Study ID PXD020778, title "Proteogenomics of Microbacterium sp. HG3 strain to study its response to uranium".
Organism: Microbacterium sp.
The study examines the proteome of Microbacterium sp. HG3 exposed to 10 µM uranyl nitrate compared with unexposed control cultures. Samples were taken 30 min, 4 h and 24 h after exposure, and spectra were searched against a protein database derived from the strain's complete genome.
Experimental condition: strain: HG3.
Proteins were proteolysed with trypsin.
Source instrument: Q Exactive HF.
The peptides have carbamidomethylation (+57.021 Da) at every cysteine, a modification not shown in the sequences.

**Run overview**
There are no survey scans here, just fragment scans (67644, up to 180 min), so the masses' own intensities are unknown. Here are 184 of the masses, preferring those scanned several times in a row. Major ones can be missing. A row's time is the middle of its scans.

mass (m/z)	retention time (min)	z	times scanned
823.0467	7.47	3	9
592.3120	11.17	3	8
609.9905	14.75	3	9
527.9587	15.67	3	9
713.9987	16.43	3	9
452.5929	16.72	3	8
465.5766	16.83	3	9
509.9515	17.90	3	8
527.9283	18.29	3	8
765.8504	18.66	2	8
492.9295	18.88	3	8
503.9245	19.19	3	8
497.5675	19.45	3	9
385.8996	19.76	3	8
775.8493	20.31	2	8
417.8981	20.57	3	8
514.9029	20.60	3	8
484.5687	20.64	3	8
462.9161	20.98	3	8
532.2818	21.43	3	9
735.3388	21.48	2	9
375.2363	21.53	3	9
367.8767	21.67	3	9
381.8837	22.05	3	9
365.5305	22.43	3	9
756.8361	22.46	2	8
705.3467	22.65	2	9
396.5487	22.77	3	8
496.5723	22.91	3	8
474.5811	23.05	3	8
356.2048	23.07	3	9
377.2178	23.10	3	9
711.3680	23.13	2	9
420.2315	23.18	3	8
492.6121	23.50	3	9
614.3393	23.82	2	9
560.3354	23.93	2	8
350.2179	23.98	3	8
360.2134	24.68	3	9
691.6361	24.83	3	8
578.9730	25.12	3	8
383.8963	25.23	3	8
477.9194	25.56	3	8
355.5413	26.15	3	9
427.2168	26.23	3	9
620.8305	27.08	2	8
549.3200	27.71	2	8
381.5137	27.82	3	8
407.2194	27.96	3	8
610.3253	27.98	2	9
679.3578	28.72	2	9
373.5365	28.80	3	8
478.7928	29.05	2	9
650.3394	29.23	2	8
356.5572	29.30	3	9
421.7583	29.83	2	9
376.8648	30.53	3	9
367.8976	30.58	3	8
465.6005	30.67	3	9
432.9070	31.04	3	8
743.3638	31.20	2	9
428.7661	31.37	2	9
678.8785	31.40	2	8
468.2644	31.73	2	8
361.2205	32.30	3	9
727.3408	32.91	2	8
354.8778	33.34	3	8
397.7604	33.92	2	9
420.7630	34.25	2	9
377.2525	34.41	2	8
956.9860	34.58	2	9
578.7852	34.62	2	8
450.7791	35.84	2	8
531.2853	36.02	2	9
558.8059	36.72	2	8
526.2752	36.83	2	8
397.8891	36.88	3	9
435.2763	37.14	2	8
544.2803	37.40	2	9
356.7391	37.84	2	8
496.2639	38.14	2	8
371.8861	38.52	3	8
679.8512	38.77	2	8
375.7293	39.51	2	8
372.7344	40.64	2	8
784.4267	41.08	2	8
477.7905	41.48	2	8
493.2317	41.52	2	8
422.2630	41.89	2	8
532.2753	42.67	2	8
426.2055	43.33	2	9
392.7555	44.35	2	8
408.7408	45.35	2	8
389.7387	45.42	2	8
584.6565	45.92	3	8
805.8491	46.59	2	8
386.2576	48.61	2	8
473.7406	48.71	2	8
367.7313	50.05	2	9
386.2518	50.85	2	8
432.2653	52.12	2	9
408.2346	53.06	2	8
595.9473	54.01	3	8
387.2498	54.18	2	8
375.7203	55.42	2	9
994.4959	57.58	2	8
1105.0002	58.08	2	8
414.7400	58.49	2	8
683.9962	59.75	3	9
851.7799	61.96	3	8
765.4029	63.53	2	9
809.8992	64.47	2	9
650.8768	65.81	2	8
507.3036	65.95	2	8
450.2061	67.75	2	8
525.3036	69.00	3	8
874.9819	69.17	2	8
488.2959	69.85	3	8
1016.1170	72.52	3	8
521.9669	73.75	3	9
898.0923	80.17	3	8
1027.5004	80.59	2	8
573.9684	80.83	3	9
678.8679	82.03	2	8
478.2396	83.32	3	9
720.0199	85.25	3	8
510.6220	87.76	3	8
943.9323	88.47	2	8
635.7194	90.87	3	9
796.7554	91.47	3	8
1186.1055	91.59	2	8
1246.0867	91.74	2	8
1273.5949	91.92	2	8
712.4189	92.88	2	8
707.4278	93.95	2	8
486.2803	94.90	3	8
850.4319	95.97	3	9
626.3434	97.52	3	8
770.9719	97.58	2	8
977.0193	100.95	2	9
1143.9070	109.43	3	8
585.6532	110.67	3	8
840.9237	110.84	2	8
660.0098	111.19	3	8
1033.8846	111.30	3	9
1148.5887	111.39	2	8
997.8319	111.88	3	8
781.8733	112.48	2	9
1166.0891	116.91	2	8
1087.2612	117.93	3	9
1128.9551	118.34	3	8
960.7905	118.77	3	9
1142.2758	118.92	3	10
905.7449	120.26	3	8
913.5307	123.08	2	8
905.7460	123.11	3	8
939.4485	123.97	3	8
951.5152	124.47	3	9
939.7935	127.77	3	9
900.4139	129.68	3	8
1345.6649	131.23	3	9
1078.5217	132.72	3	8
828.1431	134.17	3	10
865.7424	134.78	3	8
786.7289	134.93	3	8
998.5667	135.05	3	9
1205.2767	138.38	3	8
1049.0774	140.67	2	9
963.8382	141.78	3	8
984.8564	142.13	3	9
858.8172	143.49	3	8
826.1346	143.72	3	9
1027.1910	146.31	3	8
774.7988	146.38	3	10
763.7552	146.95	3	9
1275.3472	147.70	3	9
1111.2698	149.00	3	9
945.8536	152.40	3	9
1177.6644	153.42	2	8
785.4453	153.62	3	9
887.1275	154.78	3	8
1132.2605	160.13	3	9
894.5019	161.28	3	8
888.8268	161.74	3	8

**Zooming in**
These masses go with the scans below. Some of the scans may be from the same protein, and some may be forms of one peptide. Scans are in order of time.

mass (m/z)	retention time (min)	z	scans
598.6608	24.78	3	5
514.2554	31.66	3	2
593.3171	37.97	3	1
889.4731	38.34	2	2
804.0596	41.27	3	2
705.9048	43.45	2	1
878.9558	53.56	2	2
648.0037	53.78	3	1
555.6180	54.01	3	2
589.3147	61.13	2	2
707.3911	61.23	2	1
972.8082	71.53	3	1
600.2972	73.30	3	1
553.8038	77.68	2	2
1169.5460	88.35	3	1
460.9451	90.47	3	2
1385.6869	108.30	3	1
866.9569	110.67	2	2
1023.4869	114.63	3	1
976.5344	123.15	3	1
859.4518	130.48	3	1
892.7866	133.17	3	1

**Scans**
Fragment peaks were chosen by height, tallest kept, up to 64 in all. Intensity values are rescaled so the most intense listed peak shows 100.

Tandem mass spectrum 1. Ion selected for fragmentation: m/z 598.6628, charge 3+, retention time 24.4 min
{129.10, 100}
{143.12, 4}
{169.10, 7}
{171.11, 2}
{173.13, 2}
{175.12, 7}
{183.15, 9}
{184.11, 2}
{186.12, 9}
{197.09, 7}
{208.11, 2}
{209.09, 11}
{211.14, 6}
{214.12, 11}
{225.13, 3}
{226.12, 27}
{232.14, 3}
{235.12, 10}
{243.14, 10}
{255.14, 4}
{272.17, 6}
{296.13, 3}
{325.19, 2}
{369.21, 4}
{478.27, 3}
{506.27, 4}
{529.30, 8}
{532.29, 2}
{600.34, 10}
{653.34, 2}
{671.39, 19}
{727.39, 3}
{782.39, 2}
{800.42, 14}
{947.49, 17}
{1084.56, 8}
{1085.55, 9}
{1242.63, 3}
Fragment matches: 175.12 [y1] | 186.12 [a2] | 197.09 [b2-NH3] | 214.12 [b2] | 255.14 [y2-NH3] | 272.17 [y2] | 296.13 [internal SAH] | 325.19 [b3-NH3] | 369.21 [internal PLSA] | 506.27 [internal PLSAH] | 529.30 [y5] | 600.34 [y6] | 653.34 [b13-NH3²⁺] | 671.39 [y7] | 800.42 [y8] | 947.49 [y9] | 1084.56 [y10] | 1085.55 [y10 M+1] | 1242.63 [y12]
Sequences that fit:
- VNKPLSAHFEAAGVTPR: secure, 99%

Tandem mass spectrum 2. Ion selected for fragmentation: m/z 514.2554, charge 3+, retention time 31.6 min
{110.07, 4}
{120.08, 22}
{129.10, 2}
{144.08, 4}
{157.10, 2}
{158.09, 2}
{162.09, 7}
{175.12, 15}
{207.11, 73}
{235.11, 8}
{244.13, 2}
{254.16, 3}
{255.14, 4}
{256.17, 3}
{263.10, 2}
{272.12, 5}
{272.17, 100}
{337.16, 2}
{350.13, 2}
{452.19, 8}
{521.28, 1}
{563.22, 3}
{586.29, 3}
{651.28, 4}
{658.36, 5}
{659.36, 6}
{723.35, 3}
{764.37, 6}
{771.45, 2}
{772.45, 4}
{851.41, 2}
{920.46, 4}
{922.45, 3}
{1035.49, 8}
Fragment matches: 110.07 [immonium H] | 120.08 [immonium F] | 129.10 [internal GV-CO] | 157.10 [internal GV] | 158.09 [y1-NH3] | 175.12 [y1] | 207.11 [a2] | 235.11 [b2] | 254.16 [y2-H2O] | 255.14 [y2-NH3] | 263.10 [internal FD] | 272.12 [internal DGV] | 272.17 [y2] | 337.16 [internal AQH] | 350.13 [b3] | 452.19 [internal HAQD] | 586.29 [y5] | 723.35 [y6] | 851.41 [y7] | 922.45 [y8]
Sequences that fit:
- SFDGVIAQHAQDPR: secure, 99%
Source protein: Dihydroorotase (pyrC, A0AAD3X5H9, Microbacterium maritypicum)

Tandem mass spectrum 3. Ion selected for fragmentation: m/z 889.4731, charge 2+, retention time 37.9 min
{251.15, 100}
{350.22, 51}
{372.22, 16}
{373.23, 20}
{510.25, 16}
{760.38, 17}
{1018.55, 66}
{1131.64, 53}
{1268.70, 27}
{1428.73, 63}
Fragment matches: 251.15 [b2] | 350.22 [b3] | 510.25 [b4] | 1018.55 [y10] | 1131.64 [y11] | 1268.70 [y12] | 1428.73 [y13]
Sequences that fit:
- LHVCHLSTAGSVDIIR: probable, 90%
Source protein: Dihydroorotase (pyrC, A0AAD3X5H9, Microbacterium maritypicum)

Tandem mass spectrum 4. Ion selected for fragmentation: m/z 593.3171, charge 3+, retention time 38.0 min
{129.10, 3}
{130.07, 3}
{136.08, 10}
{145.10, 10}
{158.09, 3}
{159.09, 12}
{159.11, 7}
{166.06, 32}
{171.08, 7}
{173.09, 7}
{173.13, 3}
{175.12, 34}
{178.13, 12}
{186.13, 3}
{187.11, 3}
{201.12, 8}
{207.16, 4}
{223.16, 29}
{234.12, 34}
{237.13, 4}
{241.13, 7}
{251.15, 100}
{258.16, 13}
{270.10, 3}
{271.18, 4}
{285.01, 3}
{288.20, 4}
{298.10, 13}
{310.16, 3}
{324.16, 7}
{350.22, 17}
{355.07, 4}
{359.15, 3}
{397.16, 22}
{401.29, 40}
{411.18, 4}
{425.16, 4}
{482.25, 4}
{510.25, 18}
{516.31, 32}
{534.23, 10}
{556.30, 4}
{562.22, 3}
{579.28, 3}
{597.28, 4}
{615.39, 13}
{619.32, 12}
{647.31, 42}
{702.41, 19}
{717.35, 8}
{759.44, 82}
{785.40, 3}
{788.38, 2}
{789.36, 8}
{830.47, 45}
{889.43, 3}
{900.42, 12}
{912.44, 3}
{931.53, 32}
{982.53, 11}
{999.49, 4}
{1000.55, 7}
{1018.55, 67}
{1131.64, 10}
The same neutral mass as scan 3, in a different charge state and at about the same time. Shared peaks include that scan's b2, b3, b4, y10 and y11.
Fragment matches: 145.10 [internal TA-CO] | 158.09 [y1-NH3] | 159.11 [internal SV-CO] | 173.09 [internal TA] | 173.13 [internal LS-CO] | 175.12 [y1] | 187.11 [internal SV] | 201.12 [internal LS] | 223.16 [a2] | 237.13 [internal HV] | 251.15 [b2] | 270.10 [internal CH-CO] | 271.18 [y2-NH3] | 288.20 [y2] | 298.10 [internal CH] | 324.16 [b5²⁺] | 350.22 [b3] | 359.15 [internal GSVD] | 397.16 [internal HVC] | 401.29 [y3] | 411.18 [internal CHL] | 482.25 [a4] | 510.25 [b4] | 516.31 [y4] | 534.23 [internal HVCH] | 615.39 [y5] | 619.32 [a5] | 647.31 [b5] | 702.41 [y6] | 759.44 [y7] | 830.47 [y8] | 931.53 [y9] | 1000.55 [y10-H2O] | 1018.55 [y10] | 1131.64 [y11]
Sequences that fit:
- LHVCHLSTAGSVDIIR: secure, 99%
Source protein: Dihydroorotase (pyrC, A0AAD3X5H9, Microbacterium maritypicum)

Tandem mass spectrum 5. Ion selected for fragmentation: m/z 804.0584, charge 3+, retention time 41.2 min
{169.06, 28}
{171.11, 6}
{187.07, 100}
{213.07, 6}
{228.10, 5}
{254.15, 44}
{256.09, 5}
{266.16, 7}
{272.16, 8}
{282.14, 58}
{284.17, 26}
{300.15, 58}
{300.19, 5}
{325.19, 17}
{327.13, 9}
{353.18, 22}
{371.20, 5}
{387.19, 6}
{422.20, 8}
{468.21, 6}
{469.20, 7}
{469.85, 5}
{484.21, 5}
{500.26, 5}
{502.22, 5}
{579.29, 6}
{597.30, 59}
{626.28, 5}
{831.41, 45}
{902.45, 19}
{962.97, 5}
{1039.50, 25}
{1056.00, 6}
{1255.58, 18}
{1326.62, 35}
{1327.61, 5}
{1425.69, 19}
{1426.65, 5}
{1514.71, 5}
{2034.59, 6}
Fragment matches: 169.06 [b2-H2O] | 171.11 [internal GL] | 187.07 [b2] | 266.16 [y2-H2O] | 272.16 [a3] | 282.14 [b3-H2O] | 284.17 [y2] | 300.15 [b3] | 353.18 [b4-H2O] | 371.20 [b4] | 387.19 [internal DGTI] | 468.21 [b5-H2O] | 579.29 [y5-H2O] | 597.30 [y5] | 626.28 [b7-H2O] | 831.41 [y7] | 902.45 [y8] | 962.97 [y18²⁺] | 1039.50 [y9] | 1056.00 [y20²⁺] | 1255.58 [y11] | 1326.62 [y12] | 1425.69 [y13]
Sequences that fit:
- EGLADGTIDIVATDHAPHPSEHK: secure, 99%
Source protein: Dihydroorotase (pyrC, A0AAD3X5H9, Microbacterium maritypicum)

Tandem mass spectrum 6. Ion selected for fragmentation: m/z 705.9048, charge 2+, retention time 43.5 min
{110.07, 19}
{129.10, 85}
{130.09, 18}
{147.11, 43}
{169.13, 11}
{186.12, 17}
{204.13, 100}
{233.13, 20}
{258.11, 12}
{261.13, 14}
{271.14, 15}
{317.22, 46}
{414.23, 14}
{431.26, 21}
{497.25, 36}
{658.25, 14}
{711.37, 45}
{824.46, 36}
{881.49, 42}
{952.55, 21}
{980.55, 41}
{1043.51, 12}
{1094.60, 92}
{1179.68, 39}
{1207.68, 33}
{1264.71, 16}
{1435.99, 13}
Fragment matches: 129.10 [y1-H2O] | 130.09 [y1-NH3] | 147.11 [y1] | 186.12 [y2-H2O] | 204.13 [y2] | 271.14 [internal GVN] | 317.22 [y3] | 414.23 [y4-NH3] | 431.26 [y4] | 497.25 [b5] | 711.37 [b7] | 824.46 [b8] | 881.49 [b9] | 952.55 [a10] | 980.55 [b10] | 1094.60 [b11] | 1179.68 [y12-H2O] | 1207.68 [b12] | 1264.71 [b13]
Sequences that fit:
- RGAPDTIIGVNIGK: secure, 99%
Source protein: Dihydroorotate dehydrogenase (quinone) (pyrD, A0AAD3X5C2, Microbacterium maritypicum)

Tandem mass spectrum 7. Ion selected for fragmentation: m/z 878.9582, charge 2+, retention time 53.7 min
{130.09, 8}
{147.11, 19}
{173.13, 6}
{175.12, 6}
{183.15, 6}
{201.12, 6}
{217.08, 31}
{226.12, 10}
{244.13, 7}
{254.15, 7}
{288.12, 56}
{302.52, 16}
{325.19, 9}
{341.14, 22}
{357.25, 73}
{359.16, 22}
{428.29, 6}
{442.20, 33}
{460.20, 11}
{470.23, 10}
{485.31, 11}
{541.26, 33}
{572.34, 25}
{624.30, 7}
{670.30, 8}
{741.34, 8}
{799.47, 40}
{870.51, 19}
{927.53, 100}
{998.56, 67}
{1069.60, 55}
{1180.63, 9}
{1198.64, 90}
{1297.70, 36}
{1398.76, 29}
Fragment matches: 130.09 [y1-NH3] | 147.11 [y1] | 173.13 [internal TV-CO] | 201.12 [internal TV] | 217.08 [b2] | 226.12 [internal GAP] | 244.13 [internal AAT] | 288.12 [b3] | 341.14 [b4-H2O] | 357.25 [y3] | 359.16 [b4] | 428.29 [y4] | 442.20 [b5-H2O] | 460.20 [b5] | 485.31 [y5] | 541.26 [b6-H2O] | 572.34 [y6] | 670.30 [b7-H2O] | 741.34 [b8-H2O] | 799.47 [y9] | 870.51 [y10] | 927.53 [y11] | 998.56 [y12] | 1069.60 [y13] | 1180.63 [y14-H2O] | 1198.64 [y14] | 1297.70 [y15] | 1398.76 [y16]
Sequences that fit:
- TDAATVEAAGAGGLSGAPLK: secure, 99%
Source protein: a variant or close relative of Dihydroorotate dehydrogenase (quinone) (pyrD, A0AAD3X5C2, Microbacterium maritypicum)

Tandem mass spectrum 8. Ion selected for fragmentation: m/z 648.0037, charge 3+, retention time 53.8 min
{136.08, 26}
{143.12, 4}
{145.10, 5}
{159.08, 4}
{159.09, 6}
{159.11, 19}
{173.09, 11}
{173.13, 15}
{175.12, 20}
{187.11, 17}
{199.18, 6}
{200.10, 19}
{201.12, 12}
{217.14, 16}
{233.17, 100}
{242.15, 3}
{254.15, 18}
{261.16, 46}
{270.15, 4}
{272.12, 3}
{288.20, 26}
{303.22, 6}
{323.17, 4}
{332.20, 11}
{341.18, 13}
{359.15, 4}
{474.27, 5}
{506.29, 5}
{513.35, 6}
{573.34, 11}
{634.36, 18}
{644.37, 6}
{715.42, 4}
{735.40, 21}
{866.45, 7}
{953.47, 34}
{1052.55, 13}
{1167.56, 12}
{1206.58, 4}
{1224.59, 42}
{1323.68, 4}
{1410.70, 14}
Fragment matches: 145.10 [internal AT-CO] | 159.08 [internal TG] | 159.11 [internal VS-CO] | 173.09 [internal AT] | 173.13 [internal TV-CO] | 187.11 [internal VS] | 201.12 [internal TV] | 233.17 [a2] | 261.16 [b2] | 272.12 [internal VGD] | 332.20 [b3] | 359.15 [internal SVGD] | 506.29 [y5] | 634.36 [y7] | 735.40 [y8] | 866.45 [y9] | 953.47 [y10] | 1052.55 [y11] | 1167.56 [y12] | 1206.58 [y13-H2O] | 1224.59 [y13] | 1323.68 [y14] | 1410.70 [y15]
Sequences that fit:
- FLATVSVGDVSMTGAGSSKK: secure, 99%
Probable co-eluting peptide: MIDKHWESAEAAVADIR (3+, m/z 647.99): 175.12 [y1] | 288.20 [y2] | 474.27 [y4] | 573.34 [y5] | 644.37 [y6] | 715.42 [y7]

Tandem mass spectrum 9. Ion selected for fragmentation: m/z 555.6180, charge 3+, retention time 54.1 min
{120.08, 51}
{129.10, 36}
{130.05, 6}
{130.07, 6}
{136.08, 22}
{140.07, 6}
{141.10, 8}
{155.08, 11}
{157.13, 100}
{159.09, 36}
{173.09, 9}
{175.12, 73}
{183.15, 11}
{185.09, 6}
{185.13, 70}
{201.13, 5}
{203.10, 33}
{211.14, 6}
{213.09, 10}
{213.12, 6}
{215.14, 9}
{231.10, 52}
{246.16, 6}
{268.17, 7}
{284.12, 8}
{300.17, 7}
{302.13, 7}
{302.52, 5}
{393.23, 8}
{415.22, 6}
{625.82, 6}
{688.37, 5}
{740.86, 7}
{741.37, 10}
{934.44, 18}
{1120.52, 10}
Fragment matches: 120.08 [immonium F] | 155.08 [internal AT-H2O] | 157.13 [a2] | 159.09 [immonium W] | 173.09 [internal AT] | 175.12 [y1] | 185.13 [b2] | 203.10 [internal TE-CO] | 213.09 [internal TE-H2O] | 231.10 [internal TE] | 246.16 [y2] | 268.17 [b3-H2O] | 284.12 [internal ATE-H2O] | 302.13 [internal ATE] | 393.23 [y3] | 415.22 [b4] | 625.82 [y10²⁺] | 740.86 [y12²⁺] | 741.37 [y12²⁺ M+1] | 934.44 [y8-NH3] | 1120.52 [y9-NH3]
Sequences that fit:
- LATEIWGSEREFAR: probable, 90%

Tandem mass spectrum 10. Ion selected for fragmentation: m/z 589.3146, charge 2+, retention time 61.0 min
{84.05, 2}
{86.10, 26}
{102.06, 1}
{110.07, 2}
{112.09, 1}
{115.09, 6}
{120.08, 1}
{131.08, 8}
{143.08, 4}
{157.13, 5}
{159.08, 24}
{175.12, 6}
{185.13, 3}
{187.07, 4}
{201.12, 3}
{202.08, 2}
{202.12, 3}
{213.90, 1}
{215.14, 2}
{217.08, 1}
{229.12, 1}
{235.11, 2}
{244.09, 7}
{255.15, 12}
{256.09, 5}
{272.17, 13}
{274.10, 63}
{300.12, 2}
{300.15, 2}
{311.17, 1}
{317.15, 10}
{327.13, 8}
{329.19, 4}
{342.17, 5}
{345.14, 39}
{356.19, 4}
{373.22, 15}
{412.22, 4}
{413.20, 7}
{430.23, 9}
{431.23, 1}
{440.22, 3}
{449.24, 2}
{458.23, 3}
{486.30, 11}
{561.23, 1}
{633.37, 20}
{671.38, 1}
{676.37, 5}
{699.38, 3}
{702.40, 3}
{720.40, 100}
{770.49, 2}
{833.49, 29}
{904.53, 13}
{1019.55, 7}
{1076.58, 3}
Fragment matches: 86.10 [immonium L/I] | 112.09 [immonium R-NH3] | 120.08 [immonium F] | 131.08 [a2] | 157.13 [internal AI-CO] | 159.08 [b2] | 175.12 [y1] | 185.13 [internal AI] | 187.07 [internal DA] | 201.12 [internal IS] | 215.14 [internal IT] | 235.11 [internal SF] | 244.09 [internal GDA] | 255.15 [y2-NH3] | 256.09 [b3-H2O] | 272.17 [y2] | 274.10 [b3] | 300.15 [internal DAI] | 317.15 [a4] | 327.13 [b4-H2O] | 345.14 [b4] | 356.19 [y3-NH3] | 373.22 [y3] | 430.23 [a5] | 440.22 [b5-H2O] | 449.24 [internal SFIT] | 458.23 [b5] | 486.30 [y4] | 633.37 [y5] | 720.40 [y6] | 833.49 [y7] | 904.53 [y8] | 1019.55 [y9] | 1076.58 [y10]
Sequences that fit:
- TGDAISFITPR: secure, 99%

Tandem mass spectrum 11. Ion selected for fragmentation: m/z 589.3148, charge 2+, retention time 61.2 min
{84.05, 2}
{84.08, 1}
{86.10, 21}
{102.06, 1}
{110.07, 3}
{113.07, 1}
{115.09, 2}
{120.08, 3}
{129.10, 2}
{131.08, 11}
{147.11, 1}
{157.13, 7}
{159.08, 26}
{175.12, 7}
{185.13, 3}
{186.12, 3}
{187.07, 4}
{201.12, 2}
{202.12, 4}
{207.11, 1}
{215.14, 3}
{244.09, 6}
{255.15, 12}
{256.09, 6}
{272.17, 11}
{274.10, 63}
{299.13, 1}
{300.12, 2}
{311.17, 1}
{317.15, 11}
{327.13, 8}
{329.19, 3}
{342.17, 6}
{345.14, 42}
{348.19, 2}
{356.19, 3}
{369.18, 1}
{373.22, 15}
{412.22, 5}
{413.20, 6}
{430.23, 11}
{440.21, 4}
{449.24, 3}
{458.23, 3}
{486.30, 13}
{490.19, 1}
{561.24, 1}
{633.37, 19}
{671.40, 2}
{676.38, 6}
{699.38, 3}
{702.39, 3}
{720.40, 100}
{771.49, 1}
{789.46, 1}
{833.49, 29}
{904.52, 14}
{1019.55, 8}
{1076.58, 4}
Same precursor as scan 10 and at about the same time. Shared peaks include scan 10's y3, y4, y5, y6, y7, y8, y9 and y10.
Fragment matches: 86.10 [immonium L/I] | 120.08 [immonium F] | 131.08 [a2] | 157.13 [internal AI-CO] | 159.08 [b2] | 175.12 [y1] | 185.13 [internal AI] | 187.07 [internal DA] | 201.12 [internal IS] | 215.14 [internal IT] | 244.09 [internal GDA] | 255.15 [y2-NH3] | 256.09 [b3-H2O] | 272.17 [y2] | 274.10 [b3] | 317.15 [a4] | 327.13 [b4-H2O] | 345.14 [b4] | 348.19 [internal ISF] | 356.19 [y3-NH3] | 373.22 [y3] | 430.23 [a5] | 440.21 [b5-H2O] | 449.24 [internal SFIT] | 458.23 [b5] | 486.30 [y4] | 633.37 [y5] | 702.39 [y6-H2O] | 720.40 [y6] | 833.49 [y7] | 904.52 [y8] | 1019.55 [y9] | 1076.58 [y10]
Sequences that fit:
- TGDAISFITPR: secure, 99%

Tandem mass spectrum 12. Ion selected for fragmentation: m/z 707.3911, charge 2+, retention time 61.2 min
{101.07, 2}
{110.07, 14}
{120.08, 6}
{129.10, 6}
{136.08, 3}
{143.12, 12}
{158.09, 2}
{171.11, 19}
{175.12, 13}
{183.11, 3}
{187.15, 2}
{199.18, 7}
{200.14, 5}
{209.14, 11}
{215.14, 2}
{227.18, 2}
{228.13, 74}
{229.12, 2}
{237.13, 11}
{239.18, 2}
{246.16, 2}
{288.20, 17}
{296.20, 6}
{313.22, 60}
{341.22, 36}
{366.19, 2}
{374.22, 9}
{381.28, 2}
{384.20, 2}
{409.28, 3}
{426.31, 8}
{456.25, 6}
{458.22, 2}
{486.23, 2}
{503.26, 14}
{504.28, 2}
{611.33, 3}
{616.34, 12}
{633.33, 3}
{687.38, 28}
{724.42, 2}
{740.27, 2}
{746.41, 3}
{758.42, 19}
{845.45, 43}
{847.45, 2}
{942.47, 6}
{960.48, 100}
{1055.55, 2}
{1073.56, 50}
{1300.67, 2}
Fragment matches: 101.07 [immonium Q] | 143.12 [a2] | 158.09 [y1-NH3] | 171.11 [b2] | 175.12 [y1] | 199.18 [internal LI-CO] | 200.14 [a3] | 227.18 [internal LI] | 228.13 [b3] | 229.12 [internal ID] | 246.16 [y2] | 313.22 [a4] | 341.22 [b4] | 374.22 [y3] | 486.23 [y4-NH3] | 503.26 [y4] | 616.34 [y5] | 687.38 [y6] | 758.42 [y7] | 845.45 [y8] | 942.47 [y9-H2O] | 960.48 [y9] | 1055.55 [y10-H2O] | 1073.56 [y10]
Sequences that fit:
- LGGLIDSAAIEQAR: secure, 99%

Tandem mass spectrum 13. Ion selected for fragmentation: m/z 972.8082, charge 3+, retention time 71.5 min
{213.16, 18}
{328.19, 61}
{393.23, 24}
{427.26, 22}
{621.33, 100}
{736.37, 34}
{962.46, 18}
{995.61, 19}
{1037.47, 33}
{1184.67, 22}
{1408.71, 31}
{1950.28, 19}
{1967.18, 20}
Fragment matches: 213.16 [b2] | 328.19 [b3] | 393.23 [y3] | 427.26 [b4] | 621.33 [y5] | 736.37 [y6] | 1037.47 [y9] | 1408.71 [b12]
Sequences that fit:
- IVDVLPERMPEELRSDEGDDVEFAR: probable, 90%

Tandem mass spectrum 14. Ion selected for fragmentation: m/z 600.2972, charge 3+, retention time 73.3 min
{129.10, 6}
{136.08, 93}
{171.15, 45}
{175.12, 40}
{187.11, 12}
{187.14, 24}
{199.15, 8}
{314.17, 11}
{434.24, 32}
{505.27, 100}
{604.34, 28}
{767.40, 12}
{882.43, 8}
Fragment matches: 136.08 [immonium Y] | 171.15 [a2] | 175.12 [y1] | 199.15 [b2] | 434.24 [y4] | 505.27 [y5] | 604.34 [y6] | 767.40 [y7] | 882.43 [y8]
Sequences that fit:
- VVEVEDATADYVASATR as its M+3 isotope: probable, 90%
Source protein: Dihydroorotate dehydrogenase (quinone) (pyrD, A0AAD3X5C2, Microbacterium maritypicum)

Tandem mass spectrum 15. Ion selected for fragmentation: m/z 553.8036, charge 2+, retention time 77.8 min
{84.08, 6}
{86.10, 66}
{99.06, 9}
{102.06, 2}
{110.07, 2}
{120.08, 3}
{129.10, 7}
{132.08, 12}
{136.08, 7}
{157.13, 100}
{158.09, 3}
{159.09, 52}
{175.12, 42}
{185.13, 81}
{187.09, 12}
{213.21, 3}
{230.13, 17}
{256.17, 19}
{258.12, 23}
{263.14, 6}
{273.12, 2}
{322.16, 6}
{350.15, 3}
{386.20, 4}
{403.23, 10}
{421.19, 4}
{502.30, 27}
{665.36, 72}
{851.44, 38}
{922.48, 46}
Fragment matches: 86.10 [immonium L/I] | 136.08 [immonium Y] | 157.13 [a2] | 158.09 [y1-NH3] | 159.09 [immonium W] | 175.12 [y1] | 185.13 [b2] | 230.13 [internal AW-CO] | 256.17 [b3] | 258.12 [internal AW] | 263.14 [internal YV] | 273.12 [y2-NH3] | 322.16 [internal WY-CO] | 350.15 [internal WY] | 386.20 [y3-NH3] | 403.23 [y3] | 421.19 [internal AWY] | 502.30 [y4] | 665.36 [y5] | 851.44 [y6] | 922.48 [y7]
Sequences that fit:
- ALAWYVLDR: secure, 99%

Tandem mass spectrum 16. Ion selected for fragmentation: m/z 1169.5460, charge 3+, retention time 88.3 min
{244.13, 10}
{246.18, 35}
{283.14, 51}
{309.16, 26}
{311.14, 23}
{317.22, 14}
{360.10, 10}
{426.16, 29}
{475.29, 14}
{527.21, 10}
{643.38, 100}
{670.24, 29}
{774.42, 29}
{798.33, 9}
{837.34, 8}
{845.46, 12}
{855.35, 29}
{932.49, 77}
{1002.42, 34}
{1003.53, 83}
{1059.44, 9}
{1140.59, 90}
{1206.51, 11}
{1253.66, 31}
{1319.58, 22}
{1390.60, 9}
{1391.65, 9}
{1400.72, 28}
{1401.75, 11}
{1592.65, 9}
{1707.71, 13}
Fragment matches: 244.13 [internal DK] | 246.18 [y2] | 283.14 [a2] | 311.14 [b2] | 317.22 [y3] | 360.10 [internal DED] | 426.16 [b3] | 475.29 [y5] | 643.38 [y7] | 670.24 [b5] | 774.42 [y8] | 798.33 [b6] | 837.34 [b7-H2O] | 845.46 [y9] | 855.35 [b7] | 932.49 [y10] | 1002.42 [b8] | 1003.53 [y11] | 1059.44 [b9] | 1140.59 [y12] | 1206.51 [b10] | 1253.66 [y13] | 1319.58 [b11] | 1400.72 [y14] | 1707.71 [b15]
Sequences that fit:
- FYDEDKGFGFIASDDGQDVFLHASAMPAGTAVK: secure, 99%

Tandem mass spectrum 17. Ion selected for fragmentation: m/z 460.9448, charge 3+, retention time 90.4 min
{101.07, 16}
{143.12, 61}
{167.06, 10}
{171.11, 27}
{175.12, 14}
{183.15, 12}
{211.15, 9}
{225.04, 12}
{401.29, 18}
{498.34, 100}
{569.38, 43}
Fragment matches: 101.07 [immonium Q] | 143.12 [a2] | 171.11 [b2] | 175.12 [y1] | 183.15 [internal PL-CO] | 211.15 [internal PL] | 401.29 [y3] | 498.34 [y4] | 569.38 [y5]
Sequences that fit:
- GLQAVETLAPLLR: probable, 90%
Source protein: Dihydroorotate dehydrogenase (quinone) (pyrD, A0AAD3X5C2, Microbacterium maritypicum)

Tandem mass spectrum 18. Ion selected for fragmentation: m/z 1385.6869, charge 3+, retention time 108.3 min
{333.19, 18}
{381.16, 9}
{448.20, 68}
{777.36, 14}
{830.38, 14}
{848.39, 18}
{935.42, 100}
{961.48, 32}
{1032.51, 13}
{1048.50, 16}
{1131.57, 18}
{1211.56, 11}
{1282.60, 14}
Fragment matches: 333.19 [y3] | 448.20 [b3] | 777.36 [b6] | 830.38 [b7-H2O] | 848.39 [b7] | 935.42 [y9] | 961.48 [b8] | 1032.51 [b9] | 1048.50 [y10] | 1131.57 [b10] | 1211.56 [y11] | 1282.60 [y12]
Sequences that fit:
- FYHLDTAIAVLDPVQGLENGGPEHANIAYLPGAFDDASR as its M+1 isotope: favoured, 70%
- FYHLDTAIAVLDPVQGLEN(+0.98)GGPEHANIAYLPGAFDDASR: outside chance, 15%
The extra dalton could be deamidation or an isotope peak.

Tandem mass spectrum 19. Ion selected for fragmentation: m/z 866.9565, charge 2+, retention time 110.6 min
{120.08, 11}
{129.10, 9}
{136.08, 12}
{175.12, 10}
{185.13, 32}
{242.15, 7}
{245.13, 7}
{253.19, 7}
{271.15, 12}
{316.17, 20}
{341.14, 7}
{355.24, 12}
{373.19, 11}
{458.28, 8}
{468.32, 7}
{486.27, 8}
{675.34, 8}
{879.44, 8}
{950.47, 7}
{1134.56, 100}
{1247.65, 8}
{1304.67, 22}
Fragment matches: 120.08 [immonium F] | 129.10 [y1-H2O] | 185.13 [b2] | 245.13 [internal ML] | 316.17 [b3] | 373.19 [y3-NH3] | 458.28 [a5] | 486.27 [b5] | 675.34 [y6] | 879.44 [y8] | 950.47 [y9] | 1134.56 [y11] | 1247.65 [y12] | 1304.67 [y13]
Sequences that fit:
- IAMLGLPSAGFGIDWGK: secure, 99%

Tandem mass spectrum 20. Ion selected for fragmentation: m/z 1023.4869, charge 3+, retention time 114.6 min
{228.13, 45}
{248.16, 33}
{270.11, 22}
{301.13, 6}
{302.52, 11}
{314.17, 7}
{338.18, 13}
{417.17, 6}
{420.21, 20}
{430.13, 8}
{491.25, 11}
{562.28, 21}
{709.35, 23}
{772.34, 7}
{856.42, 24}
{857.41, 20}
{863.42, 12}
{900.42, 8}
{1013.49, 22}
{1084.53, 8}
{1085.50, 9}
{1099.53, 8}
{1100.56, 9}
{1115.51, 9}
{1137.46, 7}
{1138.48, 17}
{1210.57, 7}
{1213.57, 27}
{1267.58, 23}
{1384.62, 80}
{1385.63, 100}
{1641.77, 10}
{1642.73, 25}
Fragment matches: no ion series assigned
Sequences that fit: none found
Seems to contain ions of: NLSEAEQAGLAELVGAEPGDCVFFAAGDTK (3+, m/z 1022.82): 228.13 [b2] | 248.16 [y2] | 420.21 [y4] | 491.25 [y5] | 562.28 [y6] | 709.35 [y7] | 856.42 [y8] | 1013.49 [b10] | 1084.53 [b11] | 1115.51 [y10] | 1213.57 [b12] | 1384.62 [y13]

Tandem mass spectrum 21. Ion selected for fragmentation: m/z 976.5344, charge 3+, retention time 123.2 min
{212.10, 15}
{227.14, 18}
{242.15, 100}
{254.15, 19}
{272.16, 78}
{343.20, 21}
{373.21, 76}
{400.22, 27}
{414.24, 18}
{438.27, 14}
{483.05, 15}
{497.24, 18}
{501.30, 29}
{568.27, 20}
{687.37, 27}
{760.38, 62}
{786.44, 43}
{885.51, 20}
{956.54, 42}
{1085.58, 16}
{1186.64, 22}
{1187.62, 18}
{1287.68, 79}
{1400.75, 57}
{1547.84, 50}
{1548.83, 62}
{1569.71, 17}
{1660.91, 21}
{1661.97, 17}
Fragment matches: no ion series assigned
Sequences that fit: unknown

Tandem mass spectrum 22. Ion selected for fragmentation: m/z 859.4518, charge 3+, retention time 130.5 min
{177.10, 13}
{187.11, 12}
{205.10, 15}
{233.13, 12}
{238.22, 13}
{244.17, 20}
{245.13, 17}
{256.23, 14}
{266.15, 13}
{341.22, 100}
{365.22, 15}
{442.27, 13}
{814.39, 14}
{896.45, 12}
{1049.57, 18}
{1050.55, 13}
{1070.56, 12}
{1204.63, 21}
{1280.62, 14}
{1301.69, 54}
Fragment matches: 244.17 [y2] | 341.22 [y3] | 442.27 [y4] | 814.39 [b8] | 1049.57 [y9]
Sequences that fit:
- TGQVDEALLAALLDDPYYALTPPK as its M+2 isotope: uncertain, 60%

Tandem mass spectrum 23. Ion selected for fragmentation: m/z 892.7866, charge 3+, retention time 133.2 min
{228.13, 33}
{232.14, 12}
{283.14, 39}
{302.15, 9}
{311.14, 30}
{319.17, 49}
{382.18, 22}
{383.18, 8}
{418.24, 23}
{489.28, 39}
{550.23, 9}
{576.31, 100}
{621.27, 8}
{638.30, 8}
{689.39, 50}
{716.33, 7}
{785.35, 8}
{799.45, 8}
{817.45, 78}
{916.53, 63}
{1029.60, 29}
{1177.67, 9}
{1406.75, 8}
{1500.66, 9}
Fragment matches: 228.13 [internal LN] | 232.14 [y2] | 283.14 [a2] | 302.15 [y3-NH3] | 311.14 [b2] | 319.17 [y3] | 382.18 [b3] | 418.24 [y4] | 489.28 [y5] | 550.23 [b5-NH3] | 576.31 [y6] | 621.27 [b6-NH3] | 638.30 [b6] | 689.39 [y7] | 785.35 [b7] | 799.45 [y8-H2O] | 817.45 [y8] | 916.53 [y9] | 1029.60 [y10] | 1500.66 [b14]
Sequences that fit:
- YFAANAFGNTTLNDFLVQLSAVSGR: secure, 99%

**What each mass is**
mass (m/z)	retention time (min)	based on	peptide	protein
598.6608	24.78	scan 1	VNKPLSAHFEAAGVTPR	-
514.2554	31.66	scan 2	SFDGVIAQHAQDPR	pyrC
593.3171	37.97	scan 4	LHVCHLSTAGSVDIIR	pyrC
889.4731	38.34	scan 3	LHVCHLSTAGSVDIIR	pyrC
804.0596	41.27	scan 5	EGLADGTIDIVATDHAPHPSEHK	pyrC
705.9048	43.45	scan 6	RGAPDTIIGVNIGK	pyrD
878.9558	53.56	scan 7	TDAATVEAAGAGGLSGAPLK	a variant or close relative of pyrD
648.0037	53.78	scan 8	FLATVSVGDVSMTGAGSSKK	-
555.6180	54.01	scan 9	LATEIWGSEREFAR	-
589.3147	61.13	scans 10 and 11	TGDAISFITPR	-
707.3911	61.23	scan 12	LGGLIDSAAIEQAR	-
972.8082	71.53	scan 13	IVDVLPERMPEELRSDEGDDVEFAR	-
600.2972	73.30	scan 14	VVEVEDATADYVASATR as its M+3 isotope	pyrD
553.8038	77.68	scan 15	ALAWYVLDR	-
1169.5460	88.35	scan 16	FYDEDKGFGFIASDDGQDVFLHASAMPAGTAVK	-
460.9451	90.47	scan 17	GLQAVETLAPLLR	pyrD
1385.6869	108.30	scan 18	FYHLDTAIAVLDPVQGLENGGPEHANIAYLPGAFDDASR as its M+1 isotope (uncertain)	-
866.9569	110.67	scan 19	IAMLGLPSAGFGIDWGK	-
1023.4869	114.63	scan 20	no label	-
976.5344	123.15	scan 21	no label	-
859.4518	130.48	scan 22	TGQVDEALLAALLDDPYYALTPPK as its M+2 isotope (uncertain)	-
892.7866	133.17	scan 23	YFAANAFGNTTLNDFLVQLSAVSGR	-

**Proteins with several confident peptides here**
- Scans 2, 3, 4 and 5: 3 peptides of Dihydroorotase (pyrC, A0AAD3X5H9, Microbacterium maritypicum). These scans cover residues 170-183, 227-242 and 291-313 of its 434 residues.
- Scans 6, 7, 14 and 17: 4 peptides of Dihydroorotate dehydrogenase (quinone) (pyrD, A0AAD3X5C2, Microbacterium maritypicum) or of its close relatives.